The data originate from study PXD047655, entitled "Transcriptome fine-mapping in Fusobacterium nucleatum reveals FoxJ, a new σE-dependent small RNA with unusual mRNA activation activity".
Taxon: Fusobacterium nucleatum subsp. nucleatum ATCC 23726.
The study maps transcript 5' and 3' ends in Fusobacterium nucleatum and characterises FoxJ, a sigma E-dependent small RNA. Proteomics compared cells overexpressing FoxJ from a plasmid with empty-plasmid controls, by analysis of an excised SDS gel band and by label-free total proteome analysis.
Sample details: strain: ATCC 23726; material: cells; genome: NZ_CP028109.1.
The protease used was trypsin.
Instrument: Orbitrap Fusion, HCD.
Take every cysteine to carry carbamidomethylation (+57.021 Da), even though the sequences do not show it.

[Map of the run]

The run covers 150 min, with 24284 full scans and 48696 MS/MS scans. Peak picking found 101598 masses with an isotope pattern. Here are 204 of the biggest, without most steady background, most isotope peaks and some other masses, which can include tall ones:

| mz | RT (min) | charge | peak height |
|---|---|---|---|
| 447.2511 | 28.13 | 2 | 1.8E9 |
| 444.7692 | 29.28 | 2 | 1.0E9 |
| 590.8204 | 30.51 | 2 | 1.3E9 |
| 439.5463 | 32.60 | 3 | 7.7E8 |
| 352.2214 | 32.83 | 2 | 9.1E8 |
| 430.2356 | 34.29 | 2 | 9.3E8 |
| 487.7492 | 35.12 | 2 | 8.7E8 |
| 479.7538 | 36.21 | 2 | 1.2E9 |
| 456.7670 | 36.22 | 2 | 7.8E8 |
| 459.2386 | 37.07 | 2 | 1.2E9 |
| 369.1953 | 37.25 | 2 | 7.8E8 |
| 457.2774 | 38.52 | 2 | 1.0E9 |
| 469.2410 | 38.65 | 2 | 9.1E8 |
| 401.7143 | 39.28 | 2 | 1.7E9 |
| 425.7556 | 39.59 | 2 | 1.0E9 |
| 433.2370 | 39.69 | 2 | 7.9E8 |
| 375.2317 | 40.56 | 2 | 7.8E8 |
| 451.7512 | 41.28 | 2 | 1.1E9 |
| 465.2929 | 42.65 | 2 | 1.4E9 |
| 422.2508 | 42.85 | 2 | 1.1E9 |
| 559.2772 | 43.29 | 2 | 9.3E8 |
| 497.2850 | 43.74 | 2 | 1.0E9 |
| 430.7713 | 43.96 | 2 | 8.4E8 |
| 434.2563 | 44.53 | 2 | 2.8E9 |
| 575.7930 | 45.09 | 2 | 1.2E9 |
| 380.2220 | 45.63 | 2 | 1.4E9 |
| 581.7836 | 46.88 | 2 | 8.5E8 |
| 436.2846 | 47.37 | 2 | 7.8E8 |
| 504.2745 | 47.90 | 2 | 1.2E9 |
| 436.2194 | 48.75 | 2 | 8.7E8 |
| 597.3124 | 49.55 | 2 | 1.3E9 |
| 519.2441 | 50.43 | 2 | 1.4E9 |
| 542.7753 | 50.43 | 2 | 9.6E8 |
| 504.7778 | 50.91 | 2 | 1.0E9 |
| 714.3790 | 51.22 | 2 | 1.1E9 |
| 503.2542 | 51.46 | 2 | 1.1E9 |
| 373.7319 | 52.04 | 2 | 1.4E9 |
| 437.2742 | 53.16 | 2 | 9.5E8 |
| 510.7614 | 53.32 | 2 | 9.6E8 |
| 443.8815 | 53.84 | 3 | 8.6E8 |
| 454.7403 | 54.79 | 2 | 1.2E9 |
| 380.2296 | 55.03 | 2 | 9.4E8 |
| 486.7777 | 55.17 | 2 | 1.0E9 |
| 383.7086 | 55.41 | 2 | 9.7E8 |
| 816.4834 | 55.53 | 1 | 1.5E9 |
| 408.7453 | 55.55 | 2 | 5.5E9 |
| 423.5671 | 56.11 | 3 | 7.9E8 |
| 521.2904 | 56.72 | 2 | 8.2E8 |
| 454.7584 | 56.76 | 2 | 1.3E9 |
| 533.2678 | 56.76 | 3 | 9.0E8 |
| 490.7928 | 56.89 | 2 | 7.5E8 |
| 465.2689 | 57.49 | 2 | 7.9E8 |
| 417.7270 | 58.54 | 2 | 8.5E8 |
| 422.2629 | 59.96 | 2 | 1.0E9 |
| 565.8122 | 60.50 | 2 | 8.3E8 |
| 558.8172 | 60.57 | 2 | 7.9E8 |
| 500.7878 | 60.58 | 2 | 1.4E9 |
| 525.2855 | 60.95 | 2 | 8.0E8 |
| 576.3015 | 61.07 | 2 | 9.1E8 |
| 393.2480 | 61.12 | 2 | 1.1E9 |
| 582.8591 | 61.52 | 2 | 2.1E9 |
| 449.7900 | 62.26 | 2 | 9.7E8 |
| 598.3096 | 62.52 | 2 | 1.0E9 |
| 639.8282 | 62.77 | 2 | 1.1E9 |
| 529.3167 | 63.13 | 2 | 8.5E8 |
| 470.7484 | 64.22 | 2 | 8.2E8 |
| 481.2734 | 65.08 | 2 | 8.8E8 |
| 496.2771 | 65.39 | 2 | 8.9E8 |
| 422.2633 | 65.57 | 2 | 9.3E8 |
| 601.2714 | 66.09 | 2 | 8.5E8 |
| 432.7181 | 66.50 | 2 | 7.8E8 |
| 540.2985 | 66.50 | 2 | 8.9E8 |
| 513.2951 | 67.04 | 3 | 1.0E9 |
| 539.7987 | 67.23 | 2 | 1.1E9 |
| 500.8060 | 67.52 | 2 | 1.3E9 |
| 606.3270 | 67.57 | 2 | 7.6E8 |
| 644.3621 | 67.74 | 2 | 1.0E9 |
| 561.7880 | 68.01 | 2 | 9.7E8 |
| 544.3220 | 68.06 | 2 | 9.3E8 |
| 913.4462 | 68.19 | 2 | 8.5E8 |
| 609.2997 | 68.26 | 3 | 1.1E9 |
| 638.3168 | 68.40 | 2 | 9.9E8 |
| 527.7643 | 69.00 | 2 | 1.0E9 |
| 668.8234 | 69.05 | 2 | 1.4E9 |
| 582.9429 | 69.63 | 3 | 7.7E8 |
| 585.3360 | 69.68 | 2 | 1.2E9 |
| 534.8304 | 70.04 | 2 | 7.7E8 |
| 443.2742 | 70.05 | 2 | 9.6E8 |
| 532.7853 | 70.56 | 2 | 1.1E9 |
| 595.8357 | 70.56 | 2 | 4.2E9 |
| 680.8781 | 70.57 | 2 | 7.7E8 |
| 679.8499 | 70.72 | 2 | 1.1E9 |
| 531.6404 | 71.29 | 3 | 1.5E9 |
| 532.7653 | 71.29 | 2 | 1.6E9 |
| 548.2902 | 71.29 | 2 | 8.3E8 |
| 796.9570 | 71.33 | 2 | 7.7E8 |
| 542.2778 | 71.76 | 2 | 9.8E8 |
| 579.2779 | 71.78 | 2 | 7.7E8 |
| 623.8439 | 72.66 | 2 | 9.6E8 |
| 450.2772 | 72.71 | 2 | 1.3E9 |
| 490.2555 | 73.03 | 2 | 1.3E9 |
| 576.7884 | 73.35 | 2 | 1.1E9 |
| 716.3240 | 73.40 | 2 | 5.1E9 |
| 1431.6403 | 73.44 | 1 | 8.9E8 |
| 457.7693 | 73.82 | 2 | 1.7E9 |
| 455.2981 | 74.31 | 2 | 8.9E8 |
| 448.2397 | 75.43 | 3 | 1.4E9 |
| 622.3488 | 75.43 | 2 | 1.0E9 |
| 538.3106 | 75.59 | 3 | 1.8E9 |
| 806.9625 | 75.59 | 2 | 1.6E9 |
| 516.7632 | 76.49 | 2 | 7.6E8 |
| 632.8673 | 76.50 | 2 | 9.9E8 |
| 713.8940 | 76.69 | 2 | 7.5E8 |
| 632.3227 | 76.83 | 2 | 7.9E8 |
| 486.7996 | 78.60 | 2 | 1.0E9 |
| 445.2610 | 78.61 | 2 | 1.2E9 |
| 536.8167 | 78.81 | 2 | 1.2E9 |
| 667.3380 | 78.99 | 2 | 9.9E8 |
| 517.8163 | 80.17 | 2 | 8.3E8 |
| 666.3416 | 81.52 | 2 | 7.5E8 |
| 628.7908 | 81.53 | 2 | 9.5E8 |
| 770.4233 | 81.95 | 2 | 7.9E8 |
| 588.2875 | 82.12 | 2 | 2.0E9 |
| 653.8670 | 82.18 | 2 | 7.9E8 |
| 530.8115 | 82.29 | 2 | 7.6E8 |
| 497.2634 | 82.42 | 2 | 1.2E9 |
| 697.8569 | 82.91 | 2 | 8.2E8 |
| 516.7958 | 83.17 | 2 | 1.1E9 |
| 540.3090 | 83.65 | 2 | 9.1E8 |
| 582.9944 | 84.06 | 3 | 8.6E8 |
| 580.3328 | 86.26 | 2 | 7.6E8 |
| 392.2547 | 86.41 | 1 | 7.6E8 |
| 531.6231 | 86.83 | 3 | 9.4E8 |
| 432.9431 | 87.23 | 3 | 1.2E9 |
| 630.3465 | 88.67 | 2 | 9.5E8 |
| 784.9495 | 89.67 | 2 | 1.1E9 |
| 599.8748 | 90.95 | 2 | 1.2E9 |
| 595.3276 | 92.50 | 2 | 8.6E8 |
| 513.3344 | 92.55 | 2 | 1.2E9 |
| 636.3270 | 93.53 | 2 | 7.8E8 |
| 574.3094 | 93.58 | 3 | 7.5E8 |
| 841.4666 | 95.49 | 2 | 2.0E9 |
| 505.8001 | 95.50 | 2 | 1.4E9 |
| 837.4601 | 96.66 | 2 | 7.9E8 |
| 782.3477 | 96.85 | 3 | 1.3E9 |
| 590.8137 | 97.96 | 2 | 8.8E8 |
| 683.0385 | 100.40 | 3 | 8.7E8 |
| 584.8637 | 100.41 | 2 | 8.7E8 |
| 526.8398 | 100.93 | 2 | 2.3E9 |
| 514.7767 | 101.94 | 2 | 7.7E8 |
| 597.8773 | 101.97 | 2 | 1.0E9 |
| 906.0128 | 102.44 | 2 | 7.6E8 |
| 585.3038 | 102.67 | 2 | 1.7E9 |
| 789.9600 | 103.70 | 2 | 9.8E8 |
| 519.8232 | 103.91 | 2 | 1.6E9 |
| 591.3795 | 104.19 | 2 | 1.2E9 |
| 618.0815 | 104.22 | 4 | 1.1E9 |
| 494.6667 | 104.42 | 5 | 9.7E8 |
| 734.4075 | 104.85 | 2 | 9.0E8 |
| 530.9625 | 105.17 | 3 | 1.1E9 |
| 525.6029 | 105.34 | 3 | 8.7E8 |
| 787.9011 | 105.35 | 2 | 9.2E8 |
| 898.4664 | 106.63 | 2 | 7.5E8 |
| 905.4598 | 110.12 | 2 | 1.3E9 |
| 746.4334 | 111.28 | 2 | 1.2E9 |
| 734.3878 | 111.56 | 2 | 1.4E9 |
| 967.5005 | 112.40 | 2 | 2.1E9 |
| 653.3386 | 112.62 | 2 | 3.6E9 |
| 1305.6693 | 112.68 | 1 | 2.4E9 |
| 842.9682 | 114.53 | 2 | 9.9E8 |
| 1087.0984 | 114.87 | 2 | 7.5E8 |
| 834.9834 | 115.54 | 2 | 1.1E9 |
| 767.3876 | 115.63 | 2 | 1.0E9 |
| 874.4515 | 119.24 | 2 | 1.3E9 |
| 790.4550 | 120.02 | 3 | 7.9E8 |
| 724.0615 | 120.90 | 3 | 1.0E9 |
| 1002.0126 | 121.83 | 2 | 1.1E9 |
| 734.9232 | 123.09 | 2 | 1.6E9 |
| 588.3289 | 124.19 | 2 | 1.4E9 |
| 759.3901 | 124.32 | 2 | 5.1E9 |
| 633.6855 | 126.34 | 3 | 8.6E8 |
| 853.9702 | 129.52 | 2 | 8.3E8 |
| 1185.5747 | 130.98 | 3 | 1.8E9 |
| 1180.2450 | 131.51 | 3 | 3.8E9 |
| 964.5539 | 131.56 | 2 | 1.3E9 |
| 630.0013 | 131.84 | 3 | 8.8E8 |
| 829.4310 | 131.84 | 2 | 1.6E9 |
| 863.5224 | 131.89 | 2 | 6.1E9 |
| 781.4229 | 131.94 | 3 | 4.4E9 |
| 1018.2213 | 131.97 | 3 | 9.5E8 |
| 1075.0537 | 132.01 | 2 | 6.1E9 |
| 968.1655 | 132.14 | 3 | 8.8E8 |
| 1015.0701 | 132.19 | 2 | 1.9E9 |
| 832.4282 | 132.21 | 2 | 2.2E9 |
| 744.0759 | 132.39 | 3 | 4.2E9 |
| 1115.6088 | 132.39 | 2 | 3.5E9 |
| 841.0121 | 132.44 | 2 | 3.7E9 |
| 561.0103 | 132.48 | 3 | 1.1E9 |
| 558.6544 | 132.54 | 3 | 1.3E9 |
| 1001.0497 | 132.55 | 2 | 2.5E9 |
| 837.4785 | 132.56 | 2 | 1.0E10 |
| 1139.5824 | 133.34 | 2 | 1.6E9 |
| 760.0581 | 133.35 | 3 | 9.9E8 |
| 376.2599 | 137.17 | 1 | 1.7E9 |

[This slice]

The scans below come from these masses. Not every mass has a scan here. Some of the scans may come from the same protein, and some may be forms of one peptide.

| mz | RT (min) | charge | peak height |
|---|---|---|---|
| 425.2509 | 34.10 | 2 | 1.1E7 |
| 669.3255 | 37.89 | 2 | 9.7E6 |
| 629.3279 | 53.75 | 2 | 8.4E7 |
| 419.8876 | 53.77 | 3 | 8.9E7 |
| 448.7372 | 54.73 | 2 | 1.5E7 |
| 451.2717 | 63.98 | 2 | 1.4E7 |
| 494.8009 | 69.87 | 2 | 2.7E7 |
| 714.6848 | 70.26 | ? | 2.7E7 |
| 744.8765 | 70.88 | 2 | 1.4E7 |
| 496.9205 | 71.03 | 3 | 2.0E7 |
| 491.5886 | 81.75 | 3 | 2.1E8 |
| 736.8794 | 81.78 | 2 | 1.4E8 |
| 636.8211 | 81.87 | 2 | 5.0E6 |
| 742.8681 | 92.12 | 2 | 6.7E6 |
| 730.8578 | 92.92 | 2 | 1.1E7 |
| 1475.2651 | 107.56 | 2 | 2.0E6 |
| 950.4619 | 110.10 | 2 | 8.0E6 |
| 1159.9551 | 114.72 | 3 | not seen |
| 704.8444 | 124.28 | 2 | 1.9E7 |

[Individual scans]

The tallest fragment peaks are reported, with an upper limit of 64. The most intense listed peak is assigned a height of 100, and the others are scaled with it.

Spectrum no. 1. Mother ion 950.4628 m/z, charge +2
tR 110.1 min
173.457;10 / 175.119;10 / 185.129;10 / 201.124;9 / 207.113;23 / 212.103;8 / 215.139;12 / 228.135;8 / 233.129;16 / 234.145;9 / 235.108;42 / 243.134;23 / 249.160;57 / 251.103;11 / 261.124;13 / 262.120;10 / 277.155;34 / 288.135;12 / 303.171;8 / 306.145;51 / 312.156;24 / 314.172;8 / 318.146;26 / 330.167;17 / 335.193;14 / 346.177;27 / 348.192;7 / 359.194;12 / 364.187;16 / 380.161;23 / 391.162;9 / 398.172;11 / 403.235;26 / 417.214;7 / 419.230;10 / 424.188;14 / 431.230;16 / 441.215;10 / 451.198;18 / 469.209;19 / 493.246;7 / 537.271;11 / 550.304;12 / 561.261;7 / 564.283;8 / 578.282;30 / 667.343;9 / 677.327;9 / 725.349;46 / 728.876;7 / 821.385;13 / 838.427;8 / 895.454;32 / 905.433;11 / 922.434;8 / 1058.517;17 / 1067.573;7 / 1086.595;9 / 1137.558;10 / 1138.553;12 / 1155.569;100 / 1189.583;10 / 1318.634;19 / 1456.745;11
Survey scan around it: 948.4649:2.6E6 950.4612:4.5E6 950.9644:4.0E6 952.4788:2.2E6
Peaks accounted for: 234.145 y2 | 335.193 y3 | 578.282 y5 | 725.349 y6 | 838.427 y7 | 895.454 y8 | 1058.517 y9 | 1155.569 y10 | 1318.634 y11 | 277.155 b2 | 364.187 b3 | 1137.558 y10-H2O | 1138.553 y10-NH3 | 346.177 b3-H2O | 493.246 b4-H2O | 564.283 b5-H2O | 249.160 a2 | 207.113 internal SF-CO | 233.129 internal YP-CO | 235.108 internal SF | 251.103 internal YS | 261.124 internal YP | 262.120 internal FN | 288.135 internal SFA-H2O | 306.145 internal SFA | 318.146 internal PYG | 380.161 internal YSF-H2O | 391.162 internal FNE | 398.172 internal YSF | 424.188 internal YPY | 431.230 internal PYGI | 469.209 internal YSFA
Rank 1: LYSFAYPYGIFNETSK
Confidence: almost certain
Lower-ranked matches: none close
Probably co-isolated: LESLPGIGQVDIFGNPDK, 2+, precursor 950.00. Ions: 243.134 b2 | 330.167 b3 | 359.194 y3 | 677.327 y6 | 905.433 y8 | 1189.583 y11 | 1456.745 y14

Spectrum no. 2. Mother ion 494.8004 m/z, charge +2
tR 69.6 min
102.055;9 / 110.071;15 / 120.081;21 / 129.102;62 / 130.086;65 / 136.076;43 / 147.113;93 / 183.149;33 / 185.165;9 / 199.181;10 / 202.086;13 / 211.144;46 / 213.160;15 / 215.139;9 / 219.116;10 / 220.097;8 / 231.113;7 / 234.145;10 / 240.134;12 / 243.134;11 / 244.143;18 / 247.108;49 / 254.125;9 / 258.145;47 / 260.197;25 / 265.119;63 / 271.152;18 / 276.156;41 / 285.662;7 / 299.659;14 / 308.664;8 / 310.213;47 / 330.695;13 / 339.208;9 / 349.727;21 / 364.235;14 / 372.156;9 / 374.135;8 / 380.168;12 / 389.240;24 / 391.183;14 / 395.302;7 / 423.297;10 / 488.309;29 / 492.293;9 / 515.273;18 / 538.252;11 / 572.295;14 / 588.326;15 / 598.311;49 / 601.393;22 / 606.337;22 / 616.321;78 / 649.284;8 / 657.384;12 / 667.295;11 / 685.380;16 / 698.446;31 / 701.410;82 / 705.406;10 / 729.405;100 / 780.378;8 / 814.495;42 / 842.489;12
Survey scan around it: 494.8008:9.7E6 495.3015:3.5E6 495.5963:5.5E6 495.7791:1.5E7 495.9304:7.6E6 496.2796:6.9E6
Peaks accounted for: 147.113 y1 | 260.197 y2 | 271.152 b2 | 515.273 b4 | 616.321 b5 | 308.664 b5++ | 729.405 b6 | 842.489 b7 | 129.102 y1-H2O | 130.086 y1-NH3 | 254.125 b2-NH3 | 598.311 b5-H2O | 299.659 b5-H2O++ | 588.326 a5 | 701.410 a6 | 814.495 a7 | 215.139 internal TL | 120.081 Imm-F
Rank 1: RNPFTLIK
Confidence: almost certain
Lower-ranked matches: none close

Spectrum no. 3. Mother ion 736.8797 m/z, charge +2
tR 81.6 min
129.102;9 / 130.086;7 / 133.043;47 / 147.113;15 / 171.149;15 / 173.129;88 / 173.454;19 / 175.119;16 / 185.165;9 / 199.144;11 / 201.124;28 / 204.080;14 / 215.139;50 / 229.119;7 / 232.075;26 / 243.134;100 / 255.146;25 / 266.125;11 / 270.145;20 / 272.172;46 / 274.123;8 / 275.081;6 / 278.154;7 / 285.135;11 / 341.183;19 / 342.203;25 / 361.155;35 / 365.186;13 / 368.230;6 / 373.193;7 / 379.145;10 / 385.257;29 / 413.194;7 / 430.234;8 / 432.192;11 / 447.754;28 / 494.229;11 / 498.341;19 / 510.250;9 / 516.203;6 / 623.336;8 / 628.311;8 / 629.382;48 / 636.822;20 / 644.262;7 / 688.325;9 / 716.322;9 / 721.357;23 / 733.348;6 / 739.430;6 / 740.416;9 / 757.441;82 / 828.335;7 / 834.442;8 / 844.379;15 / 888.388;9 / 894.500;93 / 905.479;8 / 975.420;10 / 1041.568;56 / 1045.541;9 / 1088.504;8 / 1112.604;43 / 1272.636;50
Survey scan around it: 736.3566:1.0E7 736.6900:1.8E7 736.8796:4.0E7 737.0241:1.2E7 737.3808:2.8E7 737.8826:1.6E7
Peaks accounted for: 175.119 y1 | 272.172 y2 | 385.257 y3 | 498.341 y4 | 629.382 y5 | 757.441 y6 | 894.500 y7 | 447.754 y7++ | 1041.568 y8 | 1112.604 y9 | 1272.636 y10 | 636.822 y10++ | 201.124 b2 | 361.155 b3 | 432.192 b4 | 716.322 b6 | 844.379 b7 | 975.420 b8 | 1088.504 b9 | 255.146 y2-NH3 | 368.230 y3-NH3 | 740.416 y6-NH3 | 628.311 y10-NH3++ | 173.129 a2 | 688.325 a6 | 204.080 internal CA-CO | 232.075 internal CA | 266.125 internal HQ | 274.123 internal IC | 285.135 internal FH | 373.193 internal QMI | 379.145 internal CAF | 413.194 internal FHQ | 510.250 internal HQMI | 516.203 internal CAFH | 133.043 Imm-C(cam)
Rank 1: SICAFHQMILPR
Confidence: almost certain
Lower-ranked matches: none close

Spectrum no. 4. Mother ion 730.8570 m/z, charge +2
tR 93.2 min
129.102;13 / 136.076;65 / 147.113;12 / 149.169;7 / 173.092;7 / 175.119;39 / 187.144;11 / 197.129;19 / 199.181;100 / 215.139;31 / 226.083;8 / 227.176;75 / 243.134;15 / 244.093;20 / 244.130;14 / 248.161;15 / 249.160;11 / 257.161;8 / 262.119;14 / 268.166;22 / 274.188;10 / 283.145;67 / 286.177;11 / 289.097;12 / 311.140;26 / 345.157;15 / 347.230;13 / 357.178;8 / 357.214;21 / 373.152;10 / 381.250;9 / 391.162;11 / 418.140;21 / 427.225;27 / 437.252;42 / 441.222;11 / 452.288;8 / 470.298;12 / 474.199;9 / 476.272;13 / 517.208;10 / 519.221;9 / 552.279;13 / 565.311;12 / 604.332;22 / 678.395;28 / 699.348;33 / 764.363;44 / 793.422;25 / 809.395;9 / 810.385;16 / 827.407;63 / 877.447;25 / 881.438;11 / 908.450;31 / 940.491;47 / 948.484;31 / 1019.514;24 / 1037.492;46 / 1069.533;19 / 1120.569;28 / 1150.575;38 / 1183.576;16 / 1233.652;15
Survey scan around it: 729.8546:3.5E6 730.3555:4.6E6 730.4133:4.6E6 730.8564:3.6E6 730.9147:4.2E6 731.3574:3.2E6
Peaks accounted for: 175.119 y1 | 274.188 y2 | 565.311 y4 | 678.395 y5 | 793.422 y6 | 908.450 y7 | 1037.492 y8 | 1150.575 y9 | 311.140 b2 | 257.161 y2-NH3 | 283.145 a2 | 136.076 Imm-Y
Rank 1: FYIEDDLYQVR
Confidence: almost certain
Lower-ranked matches: none close
Probably co-isolated: LIITAAICGAEVTK, 2+, precursor 730.41. Ions: 147.113 y1 | 227.176 b2 | 248.161 y2 | 347.230 y3 | 476.272 y4 | 604.332 y6 | 764.363 y7 | 877.447 y8 | 948.484 y9 | 1019.514 y10 | 1120.569 y11 | 1233.652 y12

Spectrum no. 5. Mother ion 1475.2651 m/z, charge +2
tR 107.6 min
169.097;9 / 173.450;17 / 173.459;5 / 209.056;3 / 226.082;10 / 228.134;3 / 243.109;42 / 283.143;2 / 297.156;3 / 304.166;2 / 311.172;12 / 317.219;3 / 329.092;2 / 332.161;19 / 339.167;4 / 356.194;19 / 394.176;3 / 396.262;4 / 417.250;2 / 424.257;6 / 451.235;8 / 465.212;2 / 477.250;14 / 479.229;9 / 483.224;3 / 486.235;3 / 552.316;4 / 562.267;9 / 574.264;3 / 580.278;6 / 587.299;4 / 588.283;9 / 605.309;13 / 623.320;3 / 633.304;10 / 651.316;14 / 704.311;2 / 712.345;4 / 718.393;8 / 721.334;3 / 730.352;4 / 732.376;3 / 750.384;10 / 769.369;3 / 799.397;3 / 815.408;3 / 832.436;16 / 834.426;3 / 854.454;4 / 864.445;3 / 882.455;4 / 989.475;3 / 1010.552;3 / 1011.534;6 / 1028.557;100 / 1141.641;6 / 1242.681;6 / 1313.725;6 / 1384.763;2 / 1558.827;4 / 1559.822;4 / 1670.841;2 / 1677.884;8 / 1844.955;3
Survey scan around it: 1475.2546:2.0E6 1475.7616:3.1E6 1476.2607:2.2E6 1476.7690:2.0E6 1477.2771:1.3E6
Peaks accounted for: 317.219 y3 | 477.250 y4 | 605.309 y5 | 718.393 y6 | 832.436 y7 | 1028.557 y9 | 1141.641 y10 | 1242.681 y11 | 1313.725 y12 | 1384.763 y13 | 1558.827 y15 | 1844.955 y18 | 243.109 b2 | 356.194 b3 | 588.283 y5-NH3 | 815.408 y7-NH3 | 1011.534 y9-NH3 | 226.082 b2-NH3 | 339.167 b3-NH3 | 989.475 b9-NH3 | 169.097 internal PA | 228.134 internal NI | 311.172 internal PVN | 332.161 internal PAY | 424.257 internal IPVN | 479.229 internal PAYF | 483.224 internal AYFT | 552.316 internal PVNIQ | 580.278 internal PAYFT | 651.316 internal PAYFTA | 712.345 internal PVNIQC | 1559.822 y15 isotope
Rank 1: NQIPAYFTAVGTQSSAATIPVNIQCGLK
Confidence: almost certain
Lower-ranked matches: none close

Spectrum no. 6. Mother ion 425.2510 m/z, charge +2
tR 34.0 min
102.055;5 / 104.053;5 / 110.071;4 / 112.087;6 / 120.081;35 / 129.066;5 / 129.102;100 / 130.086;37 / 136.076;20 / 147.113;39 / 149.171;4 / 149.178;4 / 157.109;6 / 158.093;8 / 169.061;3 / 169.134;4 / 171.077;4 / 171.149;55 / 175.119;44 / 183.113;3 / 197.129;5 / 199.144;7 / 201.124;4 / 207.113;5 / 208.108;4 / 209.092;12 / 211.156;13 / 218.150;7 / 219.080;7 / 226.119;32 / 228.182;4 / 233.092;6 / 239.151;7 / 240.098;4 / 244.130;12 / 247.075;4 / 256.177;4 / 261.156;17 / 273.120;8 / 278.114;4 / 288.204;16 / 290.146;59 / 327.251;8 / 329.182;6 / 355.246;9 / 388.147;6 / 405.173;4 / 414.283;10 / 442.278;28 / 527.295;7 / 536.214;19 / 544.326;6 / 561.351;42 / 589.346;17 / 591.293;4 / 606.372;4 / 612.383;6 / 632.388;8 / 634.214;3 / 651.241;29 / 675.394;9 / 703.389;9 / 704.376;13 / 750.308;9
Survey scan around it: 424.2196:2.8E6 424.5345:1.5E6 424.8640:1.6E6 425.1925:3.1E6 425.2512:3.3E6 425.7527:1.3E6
Peaks accounted for: 147.113 y1 | 261.156 y2 | 256.177 b2 | 355.246 b3 | 442.278 b4 | 589.346 b5 | 703.389 b6 | 129.102 y1-H2O | 130.086 y1-NH3 | 244.130 y2-NH3 | 239.151 b2-NH3 | 228.182 a2 | 327.251 a3 | 414.283 a4 | 561.351 a5 | 675.394 a6 | 112.087 Imm-R-NH3 | 120.081 Imm-F
Rank 1: RVVSFNK
Confidence: almost certain
Lower-ranked matches: none close

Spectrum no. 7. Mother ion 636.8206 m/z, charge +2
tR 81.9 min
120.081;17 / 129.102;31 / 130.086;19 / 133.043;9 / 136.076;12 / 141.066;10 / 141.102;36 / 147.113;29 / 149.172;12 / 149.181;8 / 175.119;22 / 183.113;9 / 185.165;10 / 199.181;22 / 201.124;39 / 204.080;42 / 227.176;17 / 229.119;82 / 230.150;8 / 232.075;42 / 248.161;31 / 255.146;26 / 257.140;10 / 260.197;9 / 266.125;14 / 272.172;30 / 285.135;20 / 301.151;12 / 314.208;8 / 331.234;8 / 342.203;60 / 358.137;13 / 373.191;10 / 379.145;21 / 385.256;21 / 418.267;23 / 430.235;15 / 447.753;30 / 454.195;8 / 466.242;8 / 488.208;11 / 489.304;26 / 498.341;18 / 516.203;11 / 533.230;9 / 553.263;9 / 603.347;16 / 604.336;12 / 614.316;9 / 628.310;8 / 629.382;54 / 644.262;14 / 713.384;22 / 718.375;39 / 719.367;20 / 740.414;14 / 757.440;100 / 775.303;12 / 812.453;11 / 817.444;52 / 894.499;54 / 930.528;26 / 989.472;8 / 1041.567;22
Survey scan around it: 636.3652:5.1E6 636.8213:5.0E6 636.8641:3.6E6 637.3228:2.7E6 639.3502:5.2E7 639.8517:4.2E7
Against scan 3, the neutral mass is about 200.12 Da lighter. Shared peaks include that scan's y2, y3, y4, y5, y6, y7, y7++ and y8. Shifted by that mass: that scan's b4 to 232.075 (b2 here), b6 to 516.203 (b4 here), b7 to 644.262 (b5 here), b8 to 775.303 (b6 here).
Peaks accounted for: 175.119 y1 | 272.172 y2 | 385.256 y3 | 498.341 y4 | 629.382 y5 | 757.440 y6 | 894.499 y7 | 447.753 y7++ | 1041.567 y8 | 232.075 b2 | 379.145 b3 | 516.203 b4 | 644.262 b5 | 775.303 b6 | 255.146 y2-NH3 | 740.414 y6-NH3 | 133.043 a1 | 204.080 a2 | 488.208 a4 | 628.310 p-NH3++ | 373.191 internal QMI | 120.081 Imm-F
Rank 1: CAFHQMILPR
Confidence: almost certain
Lower-ranked matches: none close

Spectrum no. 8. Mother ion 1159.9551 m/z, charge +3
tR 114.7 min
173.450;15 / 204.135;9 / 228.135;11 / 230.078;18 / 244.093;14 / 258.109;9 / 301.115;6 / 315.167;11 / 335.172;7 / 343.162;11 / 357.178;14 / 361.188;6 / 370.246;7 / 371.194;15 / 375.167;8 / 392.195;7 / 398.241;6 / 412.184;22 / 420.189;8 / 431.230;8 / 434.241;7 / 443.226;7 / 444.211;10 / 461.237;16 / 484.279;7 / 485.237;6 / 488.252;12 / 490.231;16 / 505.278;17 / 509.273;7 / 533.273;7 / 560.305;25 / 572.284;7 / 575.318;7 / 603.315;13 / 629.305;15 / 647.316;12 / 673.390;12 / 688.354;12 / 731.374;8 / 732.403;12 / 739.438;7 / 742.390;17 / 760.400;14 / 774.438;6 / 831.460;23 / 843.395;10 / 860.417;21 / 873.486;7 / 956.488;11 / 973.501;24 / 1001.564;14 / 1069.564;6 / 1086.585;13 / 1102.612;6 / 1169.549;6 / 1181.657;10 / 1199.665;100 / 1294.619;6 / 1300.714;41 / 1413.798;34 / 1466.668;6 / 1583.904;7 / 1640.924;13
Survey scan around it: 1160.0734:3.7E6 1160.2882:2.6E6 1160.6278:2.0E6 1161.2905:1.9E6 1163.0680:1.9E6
Peaks accounted for: no assignments
Rank 1: none found

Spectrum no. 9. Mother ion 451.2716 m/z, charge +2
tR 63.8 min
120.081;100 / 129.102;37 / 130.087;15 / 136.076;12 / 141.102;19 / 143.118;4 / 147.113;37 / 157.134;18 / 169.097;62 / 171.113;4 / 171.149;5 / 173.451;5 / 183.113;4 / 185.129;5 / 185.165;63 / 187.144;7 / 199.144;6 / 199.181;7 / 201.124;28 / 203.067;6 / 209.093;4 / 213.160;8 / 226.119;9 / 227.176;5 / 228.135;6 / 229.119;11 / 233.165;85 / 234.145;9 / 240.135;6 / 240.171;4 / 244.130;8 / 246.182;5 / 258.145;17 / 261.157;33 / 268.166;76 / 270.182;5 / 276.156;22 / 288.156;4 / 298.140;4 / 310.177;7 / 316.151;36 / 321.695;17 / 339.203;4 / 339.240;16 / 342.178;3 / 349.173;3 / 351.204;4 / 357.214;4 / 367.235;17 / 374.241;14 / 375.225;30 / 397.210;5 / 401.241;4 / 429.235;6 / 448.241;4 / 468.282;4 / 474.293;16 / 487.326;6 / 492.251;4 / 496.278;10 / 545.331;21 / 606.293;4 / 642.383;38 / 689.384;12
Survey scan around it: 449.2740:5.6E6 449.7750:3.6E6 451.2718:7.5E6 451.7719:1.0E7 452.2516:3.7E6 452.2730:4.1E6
Peaks accounted for: 147.113 y1 | 261.157 y2 | 374.241 y3 | 487.326 y4 | 689.384 y6 | 213.160 b2 | 129.102 y1-H2O | 130.087 y1-NH3 | 244.130 y2-NH3 | 357.214 y3-NH3 | 397.210 b4-H2O | 185.165 a2
Rank 1: VISDILNK
Confidence: almost certain
Lower-ranked matches: none close

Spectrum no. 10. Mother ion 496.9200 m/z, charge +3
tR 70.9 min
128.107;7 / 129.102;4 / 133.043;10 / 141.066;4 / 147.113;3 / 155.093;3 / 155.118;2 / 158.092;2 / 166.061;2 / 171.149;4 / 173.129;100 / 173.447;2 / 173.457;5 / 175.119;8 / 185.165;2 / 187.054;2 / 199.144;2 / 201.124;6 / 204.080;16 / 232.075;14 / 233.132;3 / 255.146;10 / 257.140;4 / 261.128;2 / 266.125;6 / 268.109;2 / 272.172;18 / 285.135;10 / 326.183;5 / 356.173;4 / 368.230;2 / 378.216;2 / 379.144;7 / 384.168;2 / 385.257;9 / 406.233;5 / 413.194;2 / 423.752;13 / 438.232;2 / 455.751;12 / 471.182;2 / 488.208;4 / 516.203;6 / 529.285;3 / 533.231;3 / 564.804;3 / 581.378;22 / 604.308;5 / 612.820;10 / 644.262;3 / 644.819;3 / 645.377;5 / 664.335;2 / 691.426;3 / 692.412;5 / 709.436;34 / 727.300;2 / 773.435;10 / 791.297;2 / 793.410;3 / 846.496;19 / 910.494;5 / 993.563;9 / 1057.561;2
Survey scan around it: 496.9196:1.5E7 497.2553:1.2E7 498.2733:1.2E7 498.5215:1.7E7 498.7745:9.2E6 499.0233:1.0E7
Against scan 3, the neutral mass is about 15.99 Da heavier. The peaks in common include that scan's b2, y1, y2 and y3. Shifted by that mass, divided by the ion's charge: scan 3's y5 to 645.377, y6 to 773.435, y7 to 910.494, y7++ to 455.751, y8 to 1057.561.
Peaks accounted for: 175.119 y1 | 272.172 y2 | 385.257 y3 | 645.377 y5 | 773.435 y6 | 910.494 y7 | 455.751 y7++ | 1057.561 y8 | 529.285 y8++ | 564.804 y9++ | 644.819 y10++ | 201.124 b2 | 158.092 y1-NH3 | 255.146 y2-NH3 | 368.230 y3-NH3 | 581.378 y5-CH4SO | 709.436 y6-CH4SO | 846.496 y7-CH4SO | 423.752 y7-CH4SO++ | 993.563 y8-CH4SO | 612.820 y10-CH4SO++ | 173.129 a2 | 204.080 internal CA-CO | 232.075 internal CA | 233.132 internal M(ox)I-CO | 257.140 internal FH-CO | 261.128 internal M(ox)I | 266.125 internal HQ | 285.135 internal FH | 356.173 internal AFH | 379.144 internal CAF | 413.194 internal FHQ | 516.203 internal CAFH | 133.043 Imm-C(cam)
Rank 1: SICAFHQM(ox)ILPR
Confidence: almost certain
Lower-ranked matches: none close

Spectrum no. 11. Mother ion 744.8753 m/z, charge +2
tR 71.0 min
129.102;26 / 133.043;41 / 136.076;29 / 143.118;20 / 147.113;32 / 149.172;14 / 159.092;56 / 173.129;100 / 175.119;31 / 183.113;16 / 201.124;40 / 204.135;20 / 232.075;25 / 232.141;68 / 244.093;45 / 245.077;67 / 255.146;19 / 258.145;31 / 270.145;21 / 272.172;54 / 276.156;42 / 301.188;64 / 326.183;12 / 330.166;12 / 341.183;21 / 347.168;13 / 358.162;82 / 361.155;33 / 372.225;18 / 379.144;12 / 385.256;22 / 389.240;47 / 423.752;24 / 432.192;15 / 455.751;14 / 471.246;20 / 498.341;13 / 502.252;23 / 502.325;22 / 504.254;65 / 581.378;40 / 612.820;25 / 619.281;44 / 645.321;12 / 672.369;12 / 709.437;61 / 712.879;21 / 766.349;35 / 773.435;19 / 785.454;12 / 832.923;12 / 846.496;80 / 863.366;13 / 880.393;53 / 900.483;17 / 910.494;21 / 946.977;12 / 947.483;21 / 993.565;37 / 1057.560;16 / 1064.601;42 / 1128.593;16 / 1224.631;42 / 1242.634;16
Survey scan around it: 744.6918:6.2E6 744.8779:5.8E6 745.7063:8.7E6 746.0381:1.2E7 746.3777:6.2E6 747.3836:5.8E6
The same neutral mass as scan 10, at another charge and at about the same time. Shared peaks include scan 10's b2, y1, y2, y3, y6, y7, y7++ and y8.
Peaks accounted for: 175.119 y1 | 272.172 y2 | 385.256 y3 | 498.341 y4 | 773.435 y6 | 910.494 y7 | 455.751 y7++ | 1057.560 y8 | 1128.593 y9 | 201.124 b2 | 361.155 b3 | 432.192 b4 | 255.146 y2-NH3 | 581.378 y5-CH4SO | 709.437 y6-CH4SO | 846.496 y7-CH4SO | 423.752 y7-CH4SO++ | 993.565 y8-CH4SO | 1064.601 y9-CH4SO | 1224.631 y10-CH4SO | 183.113 b2-H2O | 173.129 a2 | 712.879 p-CH4SO++ | 379.144 internal CAF | 133.043 Imm-C(cam)
Rank 1: SICAFHQM(ox)ILPR
Confidence: almost certain
Lower-ranked matches: none close

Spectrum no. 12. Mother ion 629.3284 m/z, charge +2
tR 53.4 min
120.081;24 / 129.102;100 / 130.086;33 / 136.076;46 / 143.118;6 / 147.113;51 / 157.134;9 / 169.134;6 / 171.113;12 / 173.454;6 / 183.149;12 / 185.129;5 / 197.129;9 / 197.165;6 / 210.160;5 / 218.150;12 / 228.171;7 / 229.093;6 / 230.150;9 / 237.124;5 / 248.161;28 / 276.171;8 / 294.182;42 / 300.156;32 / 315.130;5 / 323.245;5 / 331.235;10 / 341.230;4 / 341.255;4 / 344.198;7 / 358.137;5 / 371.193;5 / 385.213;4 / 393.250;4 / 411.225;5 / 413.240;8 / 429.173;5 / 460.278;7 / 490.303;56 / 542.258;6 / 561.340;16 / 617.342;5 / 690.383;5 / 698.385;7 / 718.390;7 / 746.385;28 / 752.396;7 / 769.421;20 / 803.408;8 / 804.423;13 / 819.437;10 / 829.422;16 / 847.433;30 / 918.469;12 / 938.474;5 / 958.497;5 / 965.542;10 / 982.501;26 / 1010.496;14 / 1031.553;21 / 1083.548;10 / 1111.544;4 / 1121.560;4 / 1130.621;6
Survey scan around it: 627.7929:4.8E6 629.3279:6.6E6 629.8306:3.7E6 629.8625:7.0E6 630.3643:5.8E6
Peaks accounted for: 147.113 y1 | 248.161 y2 | 411.225 y3 | 185.129 b2 | 341.230 b3 | 617.342 b5 | 746.385 b6 | 847.433 b7 | 1010.496 b8 | 1111.544 b9 | 129.102 y1-H2O | 130.086 y1-NH3 | 230.150 y2-H2O | 829.422 b7-H2O | 157.134 a2 | 718.390 a6 | 819.437 a7 | 982.501 a8 | 1083.548 a9 | 120.081 Imm-F | 136.076 Imm-Y
Rank 1: AIREFETYTK
Confidence: almost certain
Lower-ranked matches: none close
Probably co-isolated: KVLNNEAPVFK, 2+, precursor 629.86. Ions: 228.171 b2 | 294.182 y2 | 341.255 b3 | 393.250 y3 | 490.303 y4 | 561.340 y5 | 690.383 y6 | 698.385 b6 | 769.421 b7 | 804.423 y7 | 918.469 y8 | 965.542 b9 | 1031.553 y9 | 1130.621 y10

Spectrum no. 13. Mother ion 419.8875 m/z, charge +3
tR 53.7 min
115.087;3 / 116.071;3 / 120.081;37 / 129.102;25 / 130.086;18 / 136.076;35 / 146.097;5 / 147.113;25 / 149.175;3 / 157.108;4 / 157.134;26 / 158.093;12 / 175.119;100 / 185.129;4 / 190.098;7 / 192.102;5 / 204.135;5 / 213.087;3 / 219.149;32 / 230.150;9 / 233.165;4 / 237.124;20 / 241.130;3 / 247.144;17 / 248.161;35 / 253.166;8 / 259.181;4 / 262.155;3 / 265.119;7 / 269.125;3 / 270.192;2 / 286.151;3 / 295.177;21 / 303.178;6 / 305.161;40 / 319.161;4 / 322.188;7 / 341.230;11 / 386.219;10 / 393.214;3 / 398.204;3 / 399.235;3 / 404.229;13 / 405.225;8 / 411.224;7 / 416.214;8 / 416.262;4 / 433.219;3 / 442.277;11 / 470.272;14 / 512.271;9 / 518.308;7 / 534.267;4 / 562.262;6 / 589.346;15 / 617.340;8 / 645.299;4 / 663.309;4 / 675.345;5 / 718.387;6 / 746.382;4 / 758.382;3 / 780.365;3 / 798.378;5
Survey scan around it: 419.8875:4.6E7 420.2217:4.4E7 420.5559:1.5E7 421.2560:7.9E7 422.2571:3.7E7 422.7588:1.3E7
The same neutral mass as scan 12, in a different charge state and at about the same time. The peaks in common include that scan's b2, b3, b5, b6, y1, y2 and y3.
Peaks accounted for: 147.113 y1 | 248.161 y2 | 411.224 y3 | 512.271 y4 | 185.129 b2 | 341.230 b3 | 470.272 b4 | 617.340 b5 | 746.382 b6 | 129.102 y1-H2O | 130.086 y1-NH3 | 230.150 y2-H2O | 116.071 y2-NH3++ | 393.214 y3-H2O | 157.134 a2 | 442.277 a4 | 589.346 a5 | 718.387 a6 | 399.235 internal IRE | 433.219 internal REF | 562.262 internal REFE | 120.081 Imm-F | 136.076 Imm-Y
Rank 1: AIREFETYTK
Confidence: almost certain
Lower-ranked matches: none close

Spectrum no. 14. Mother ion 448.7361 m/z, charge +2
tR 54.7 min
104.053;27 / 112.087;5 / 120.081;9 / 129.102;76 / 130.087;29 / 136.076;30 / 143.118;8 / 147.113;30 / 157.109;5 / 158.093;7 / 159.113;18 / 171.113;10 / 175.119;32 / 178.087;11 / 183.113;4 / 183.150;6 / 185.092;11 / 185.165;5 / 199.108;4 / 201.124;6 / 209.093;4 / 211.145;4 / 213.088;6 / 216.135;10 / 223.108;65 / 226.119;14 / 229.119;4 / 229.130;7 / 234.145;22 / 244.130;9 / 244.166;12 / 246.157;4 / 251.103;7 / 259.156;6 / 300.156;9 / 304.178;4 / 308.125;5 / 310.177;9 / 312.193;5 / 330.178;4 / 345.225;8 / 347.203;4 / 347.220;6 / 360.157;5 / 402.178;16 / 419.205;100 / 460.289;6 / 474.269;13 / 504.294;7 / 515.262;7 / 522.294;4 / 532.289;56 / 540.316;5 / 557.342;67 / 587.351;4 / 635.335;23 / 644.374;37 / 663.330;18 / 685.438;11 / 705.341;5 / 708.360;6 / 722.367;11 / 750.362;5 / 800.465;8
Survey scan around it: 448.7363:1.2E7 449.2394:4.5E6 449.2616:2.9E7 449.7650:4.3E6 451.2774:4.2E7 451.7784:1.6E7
Peaks accounted for: 147.113 y1 | 234.145 y2 | 304.178 b2 | 419.205 b3 | 532.289 b4 | 663.330 b5 | 750.362 b6 | 129.102 y1-H2O | 130.087 y1-NH3 | 216.135 y2-H2O | 402.178 b3-NH3 | 515.262 b4-NH3 | 504.294 a4 | 635.335 a5 | 722.367 a6 | 360.157 internal DLM | 104.053 Imm-M | 112.087 Imm-R-NH3 | 120.081 Imm-F
Rank 1: RFDLMSK
Confidence: almost certain
Lower-ranked matches: none close

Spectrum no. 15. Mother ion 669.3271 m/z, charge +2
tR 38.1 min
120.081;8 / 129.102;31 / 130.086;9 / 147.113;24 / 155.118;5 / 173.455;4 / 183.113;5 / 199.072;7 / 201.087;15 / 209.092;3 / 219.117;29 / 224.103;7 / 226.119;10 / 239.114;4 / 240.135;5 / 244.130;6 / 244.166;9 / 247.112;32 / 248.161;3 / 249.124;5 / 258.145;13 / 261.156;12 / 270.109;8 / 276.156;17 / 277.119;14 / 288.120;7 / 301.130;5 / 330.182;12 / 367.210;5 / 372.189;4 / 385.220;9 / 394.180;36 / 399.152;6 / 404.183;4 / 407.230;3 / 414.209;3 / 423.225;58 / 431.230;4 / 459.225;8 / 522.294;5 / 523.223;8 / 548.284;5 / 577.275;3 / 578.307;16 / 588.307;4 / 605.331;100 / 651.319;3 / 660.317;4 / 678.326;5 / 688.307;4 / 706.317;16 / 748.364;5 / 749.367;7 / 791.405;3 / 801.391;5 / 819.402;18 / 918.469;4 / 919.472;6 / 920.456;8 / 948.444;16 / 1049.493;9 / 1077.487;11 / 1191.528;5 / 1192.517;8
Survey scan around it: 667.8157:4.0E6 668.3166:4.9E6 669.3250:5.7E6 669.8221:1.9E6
Peaks accounted for: 147.113 y1 | 261.156 y2 | 414.209 b3 | 577.275 b4 | 706.317 b5 | 819.402 b6 | 948.444 b7 | 1077.487 b8 | 1191.528 b9 | 129.102 y1-H2O | 130.086 y1-NH3 | 244.130 y2-NH3 | 372.189 y3-H2O | 688.307 b5-H2O | 801.391 b6-H2O | 678.326 a5 | 791.405 a6 | 1049.493 a8 | 660.317 p-H2O++
Rank 1: EQRYEIEENK
Confidence: highly likely
Lower-ranked matches: none close

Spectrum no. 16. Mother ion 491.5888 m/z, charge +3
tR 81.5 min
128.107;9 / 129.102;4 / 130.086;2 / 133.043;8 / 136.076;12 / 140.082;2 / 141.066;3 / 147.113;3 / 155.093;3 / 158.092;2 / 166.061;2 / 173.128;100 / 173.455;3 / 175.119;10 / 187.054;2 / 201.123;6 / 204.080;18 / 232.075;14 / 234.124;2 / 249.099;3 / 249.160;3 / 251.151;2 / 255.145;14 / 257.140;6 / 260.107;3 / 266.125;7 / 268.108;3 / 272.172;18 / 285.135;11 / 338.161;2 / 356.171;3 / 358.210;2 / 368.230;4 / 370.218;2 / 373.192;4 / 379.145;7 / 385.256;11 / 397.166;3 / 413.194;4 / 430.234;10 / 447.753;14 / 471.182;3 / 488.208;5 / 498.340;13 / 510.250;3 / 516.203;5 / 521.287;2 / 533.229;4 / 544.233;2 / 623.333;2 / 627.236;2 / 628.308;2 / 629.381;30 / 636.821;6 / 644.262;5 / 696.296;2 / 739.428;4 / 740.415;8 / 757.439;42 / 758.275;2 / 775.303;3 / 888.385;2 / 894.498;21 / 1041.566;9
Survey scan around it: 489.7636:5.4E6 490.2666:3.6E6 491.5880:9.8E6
The same neutral mass as scan 3, at another charge and at about the same time. Shared peaks include that scan's y3, y4, y5, y6, y7, y7++, y8 and y10++.
Peaks accounted for: 175.119 y1 | 272.172 y2 | 385.256 y3 | 498.340 y4 | 629.381 y5 | 757.439 y6 | 894.498 y7 | 447.753 y7++ | 1041.566 y8 | 521.287 y8++ | 636.821 y10++ | 201.123 b2 | 488.208 b8++ | 158.092 y1-NH3 | 255.145 y2-NH3 | 368.230 y3-NH3 | 740.415 y6-NH3 | 628.308 y10-NH3++ | 173.128 a2 | 204.080 internal CA-CO | 232.075 internal CA | 257.140 internal FH-CO | 260.107 internal QM | 266.125 internal HQ | 285.135 internal FH | 356.171 internal AFH | 373.192 internal QMI | 379.145 internal CAF | 397.166 internal HQM | 413.194 internal FHQ | 510.250 internal HQMI | 516.203 internal CAFH | 544.233 internal FHQM | 133.043 Imm-C(cam)
Rank 1: SICAFHQMILPR
Confidence: almost certain
Lower-ranked matches: none close

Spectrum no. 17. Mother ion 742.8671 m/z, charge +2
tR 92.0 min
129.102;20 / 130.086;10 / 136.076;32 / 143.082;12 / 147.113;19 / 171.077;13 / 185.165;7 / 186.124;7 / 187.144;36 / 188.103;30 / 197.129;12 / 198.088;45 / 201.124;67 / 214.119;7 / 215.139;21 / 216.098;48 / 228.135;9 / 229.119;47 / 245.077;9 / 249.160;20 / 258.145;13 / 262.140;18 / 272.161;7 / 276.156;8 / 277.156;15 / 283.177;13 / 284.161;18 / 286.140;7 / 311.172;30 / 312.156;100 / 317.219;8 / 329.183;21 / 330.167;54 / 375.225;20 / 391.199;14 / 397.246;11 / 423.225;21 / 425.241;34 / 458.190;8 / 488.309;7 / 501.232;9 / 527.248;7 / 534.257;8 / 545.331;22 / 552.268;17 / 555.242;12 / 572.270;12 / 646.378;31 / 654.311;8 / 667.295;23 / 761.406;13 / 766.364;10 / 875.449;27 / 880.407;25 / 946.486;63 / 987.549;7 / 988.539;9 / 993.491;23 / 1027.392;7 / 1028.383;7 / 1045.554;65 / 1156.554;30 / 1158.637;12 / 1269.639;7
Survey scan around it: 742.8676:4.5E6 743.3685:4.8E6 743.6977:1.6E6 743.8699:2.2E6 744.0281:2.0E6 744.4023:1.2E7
Peaks accounted for: 147.113 y1 | 276.156 y2 | 423.225 y3 | 552.268 y4 | 667.295 y5 | 766.364 y6 | 880.407 y7 | 993.491 y8 | 1156.554 y9 | 1269.639 y10 | 216.098 b2 | 329.183 b3 | 129.102 y1-H2O | 130.086 y1-NH3 | 258.145 y2-H2O | 534.257 y4-H2O | 198.088 b2-H2O | 311.172 b3-H2O | 312.156 b3-NH3 | 188.103 a2 | 391.199 internal YLN | 458.190 internal NVDE | 136.076 Imm-Y
Rank 1: NTIYLNVDEFEK
Confidence: almost certain
Lower-ranked matches: none close

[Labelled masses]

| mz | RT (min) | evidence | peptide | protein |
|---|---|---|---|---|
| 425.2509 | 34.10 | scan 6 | RVVSFNK | DUF4299 domain-containing protein (D5RDS1) |
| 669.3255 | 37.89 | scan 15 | EQRYEIEENK | Polysaccharide deacetylase (Q8RE76) |
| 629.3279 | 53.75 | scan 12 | AIREFETYTK | gcdA |
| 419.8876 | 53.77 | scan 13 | AIREFETYTK | gcdA |
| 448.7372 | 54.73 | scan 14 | RFDLMSK | Polysaccharide deacetylase (Q8RE76) |
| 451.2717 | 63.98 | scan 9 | VISDILNK | DUF4299 domain-containing protein (D5RDS1) |
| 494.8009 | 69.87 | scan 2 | RNPFTLIK | dctP |
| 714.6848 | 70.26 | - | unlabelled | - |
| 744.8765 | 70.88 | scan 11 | SICAFHQM(ox)ILPR | gcdA |
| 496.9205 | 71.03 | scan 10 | SICAFHQM(ox)ILPR | gcdA |
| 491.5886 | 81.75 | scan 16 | SICAFHQMILPR | gcdA |
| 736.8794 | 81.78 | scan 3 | SICAFHQMILPR | gcdA |
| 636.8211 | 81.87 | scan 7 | CAFHQMILPR | gcdA |
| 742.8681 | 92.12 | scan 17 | NTIYLNVDEFEK | Polysaccharide deacetylase (Q8RE76) |
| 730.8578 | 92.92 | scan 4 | FYIEDDLYQVR | Polysaccharide deacetylase (Q8RE76) |
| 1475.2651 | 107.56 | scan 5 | NQIPAYFTAVGTQSSAATIPVNIQCGLK | dctP |
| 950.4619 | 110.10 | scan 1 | LYSFAYPYGIFNETSK | Polysaccharide deacetylase (Q8RE76) |
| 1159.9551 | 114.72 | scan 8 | unlabelled | - |
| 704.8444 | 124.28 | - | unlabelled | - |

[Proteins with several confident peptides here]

- Scans 1, 4, 14, 15 and 17: 5 peptides of Polysaccharide deacetylase (FN1244, Q8RE76). These scans cover residues 31-42, 122-128, 159-168, 179-194 and 213-223 of its 250 residues.
- Scans 2 and 5: 2 peptides of Transporter, dicarboxylate/amino acid:cation Na+/H+ symporter family protein (dctP, D5RD70). These scans cover residues 244-279 of its 408 residues.
- Scans 3, 7, 10, 11, 12, 13 and 16: 3 peptides of Glutaconyl-CoA decarboxylase subunit alpha (gcdA, D5RC23). These scans cover residues 562-583 of its 584 residues.
- Scans 6 and 9: 2 peptides of DUF4299 domain-containing protein (HMPREF0397_1356, D5RDS1). These scans cover residues 148-155 and 171-177 of its 317 residues.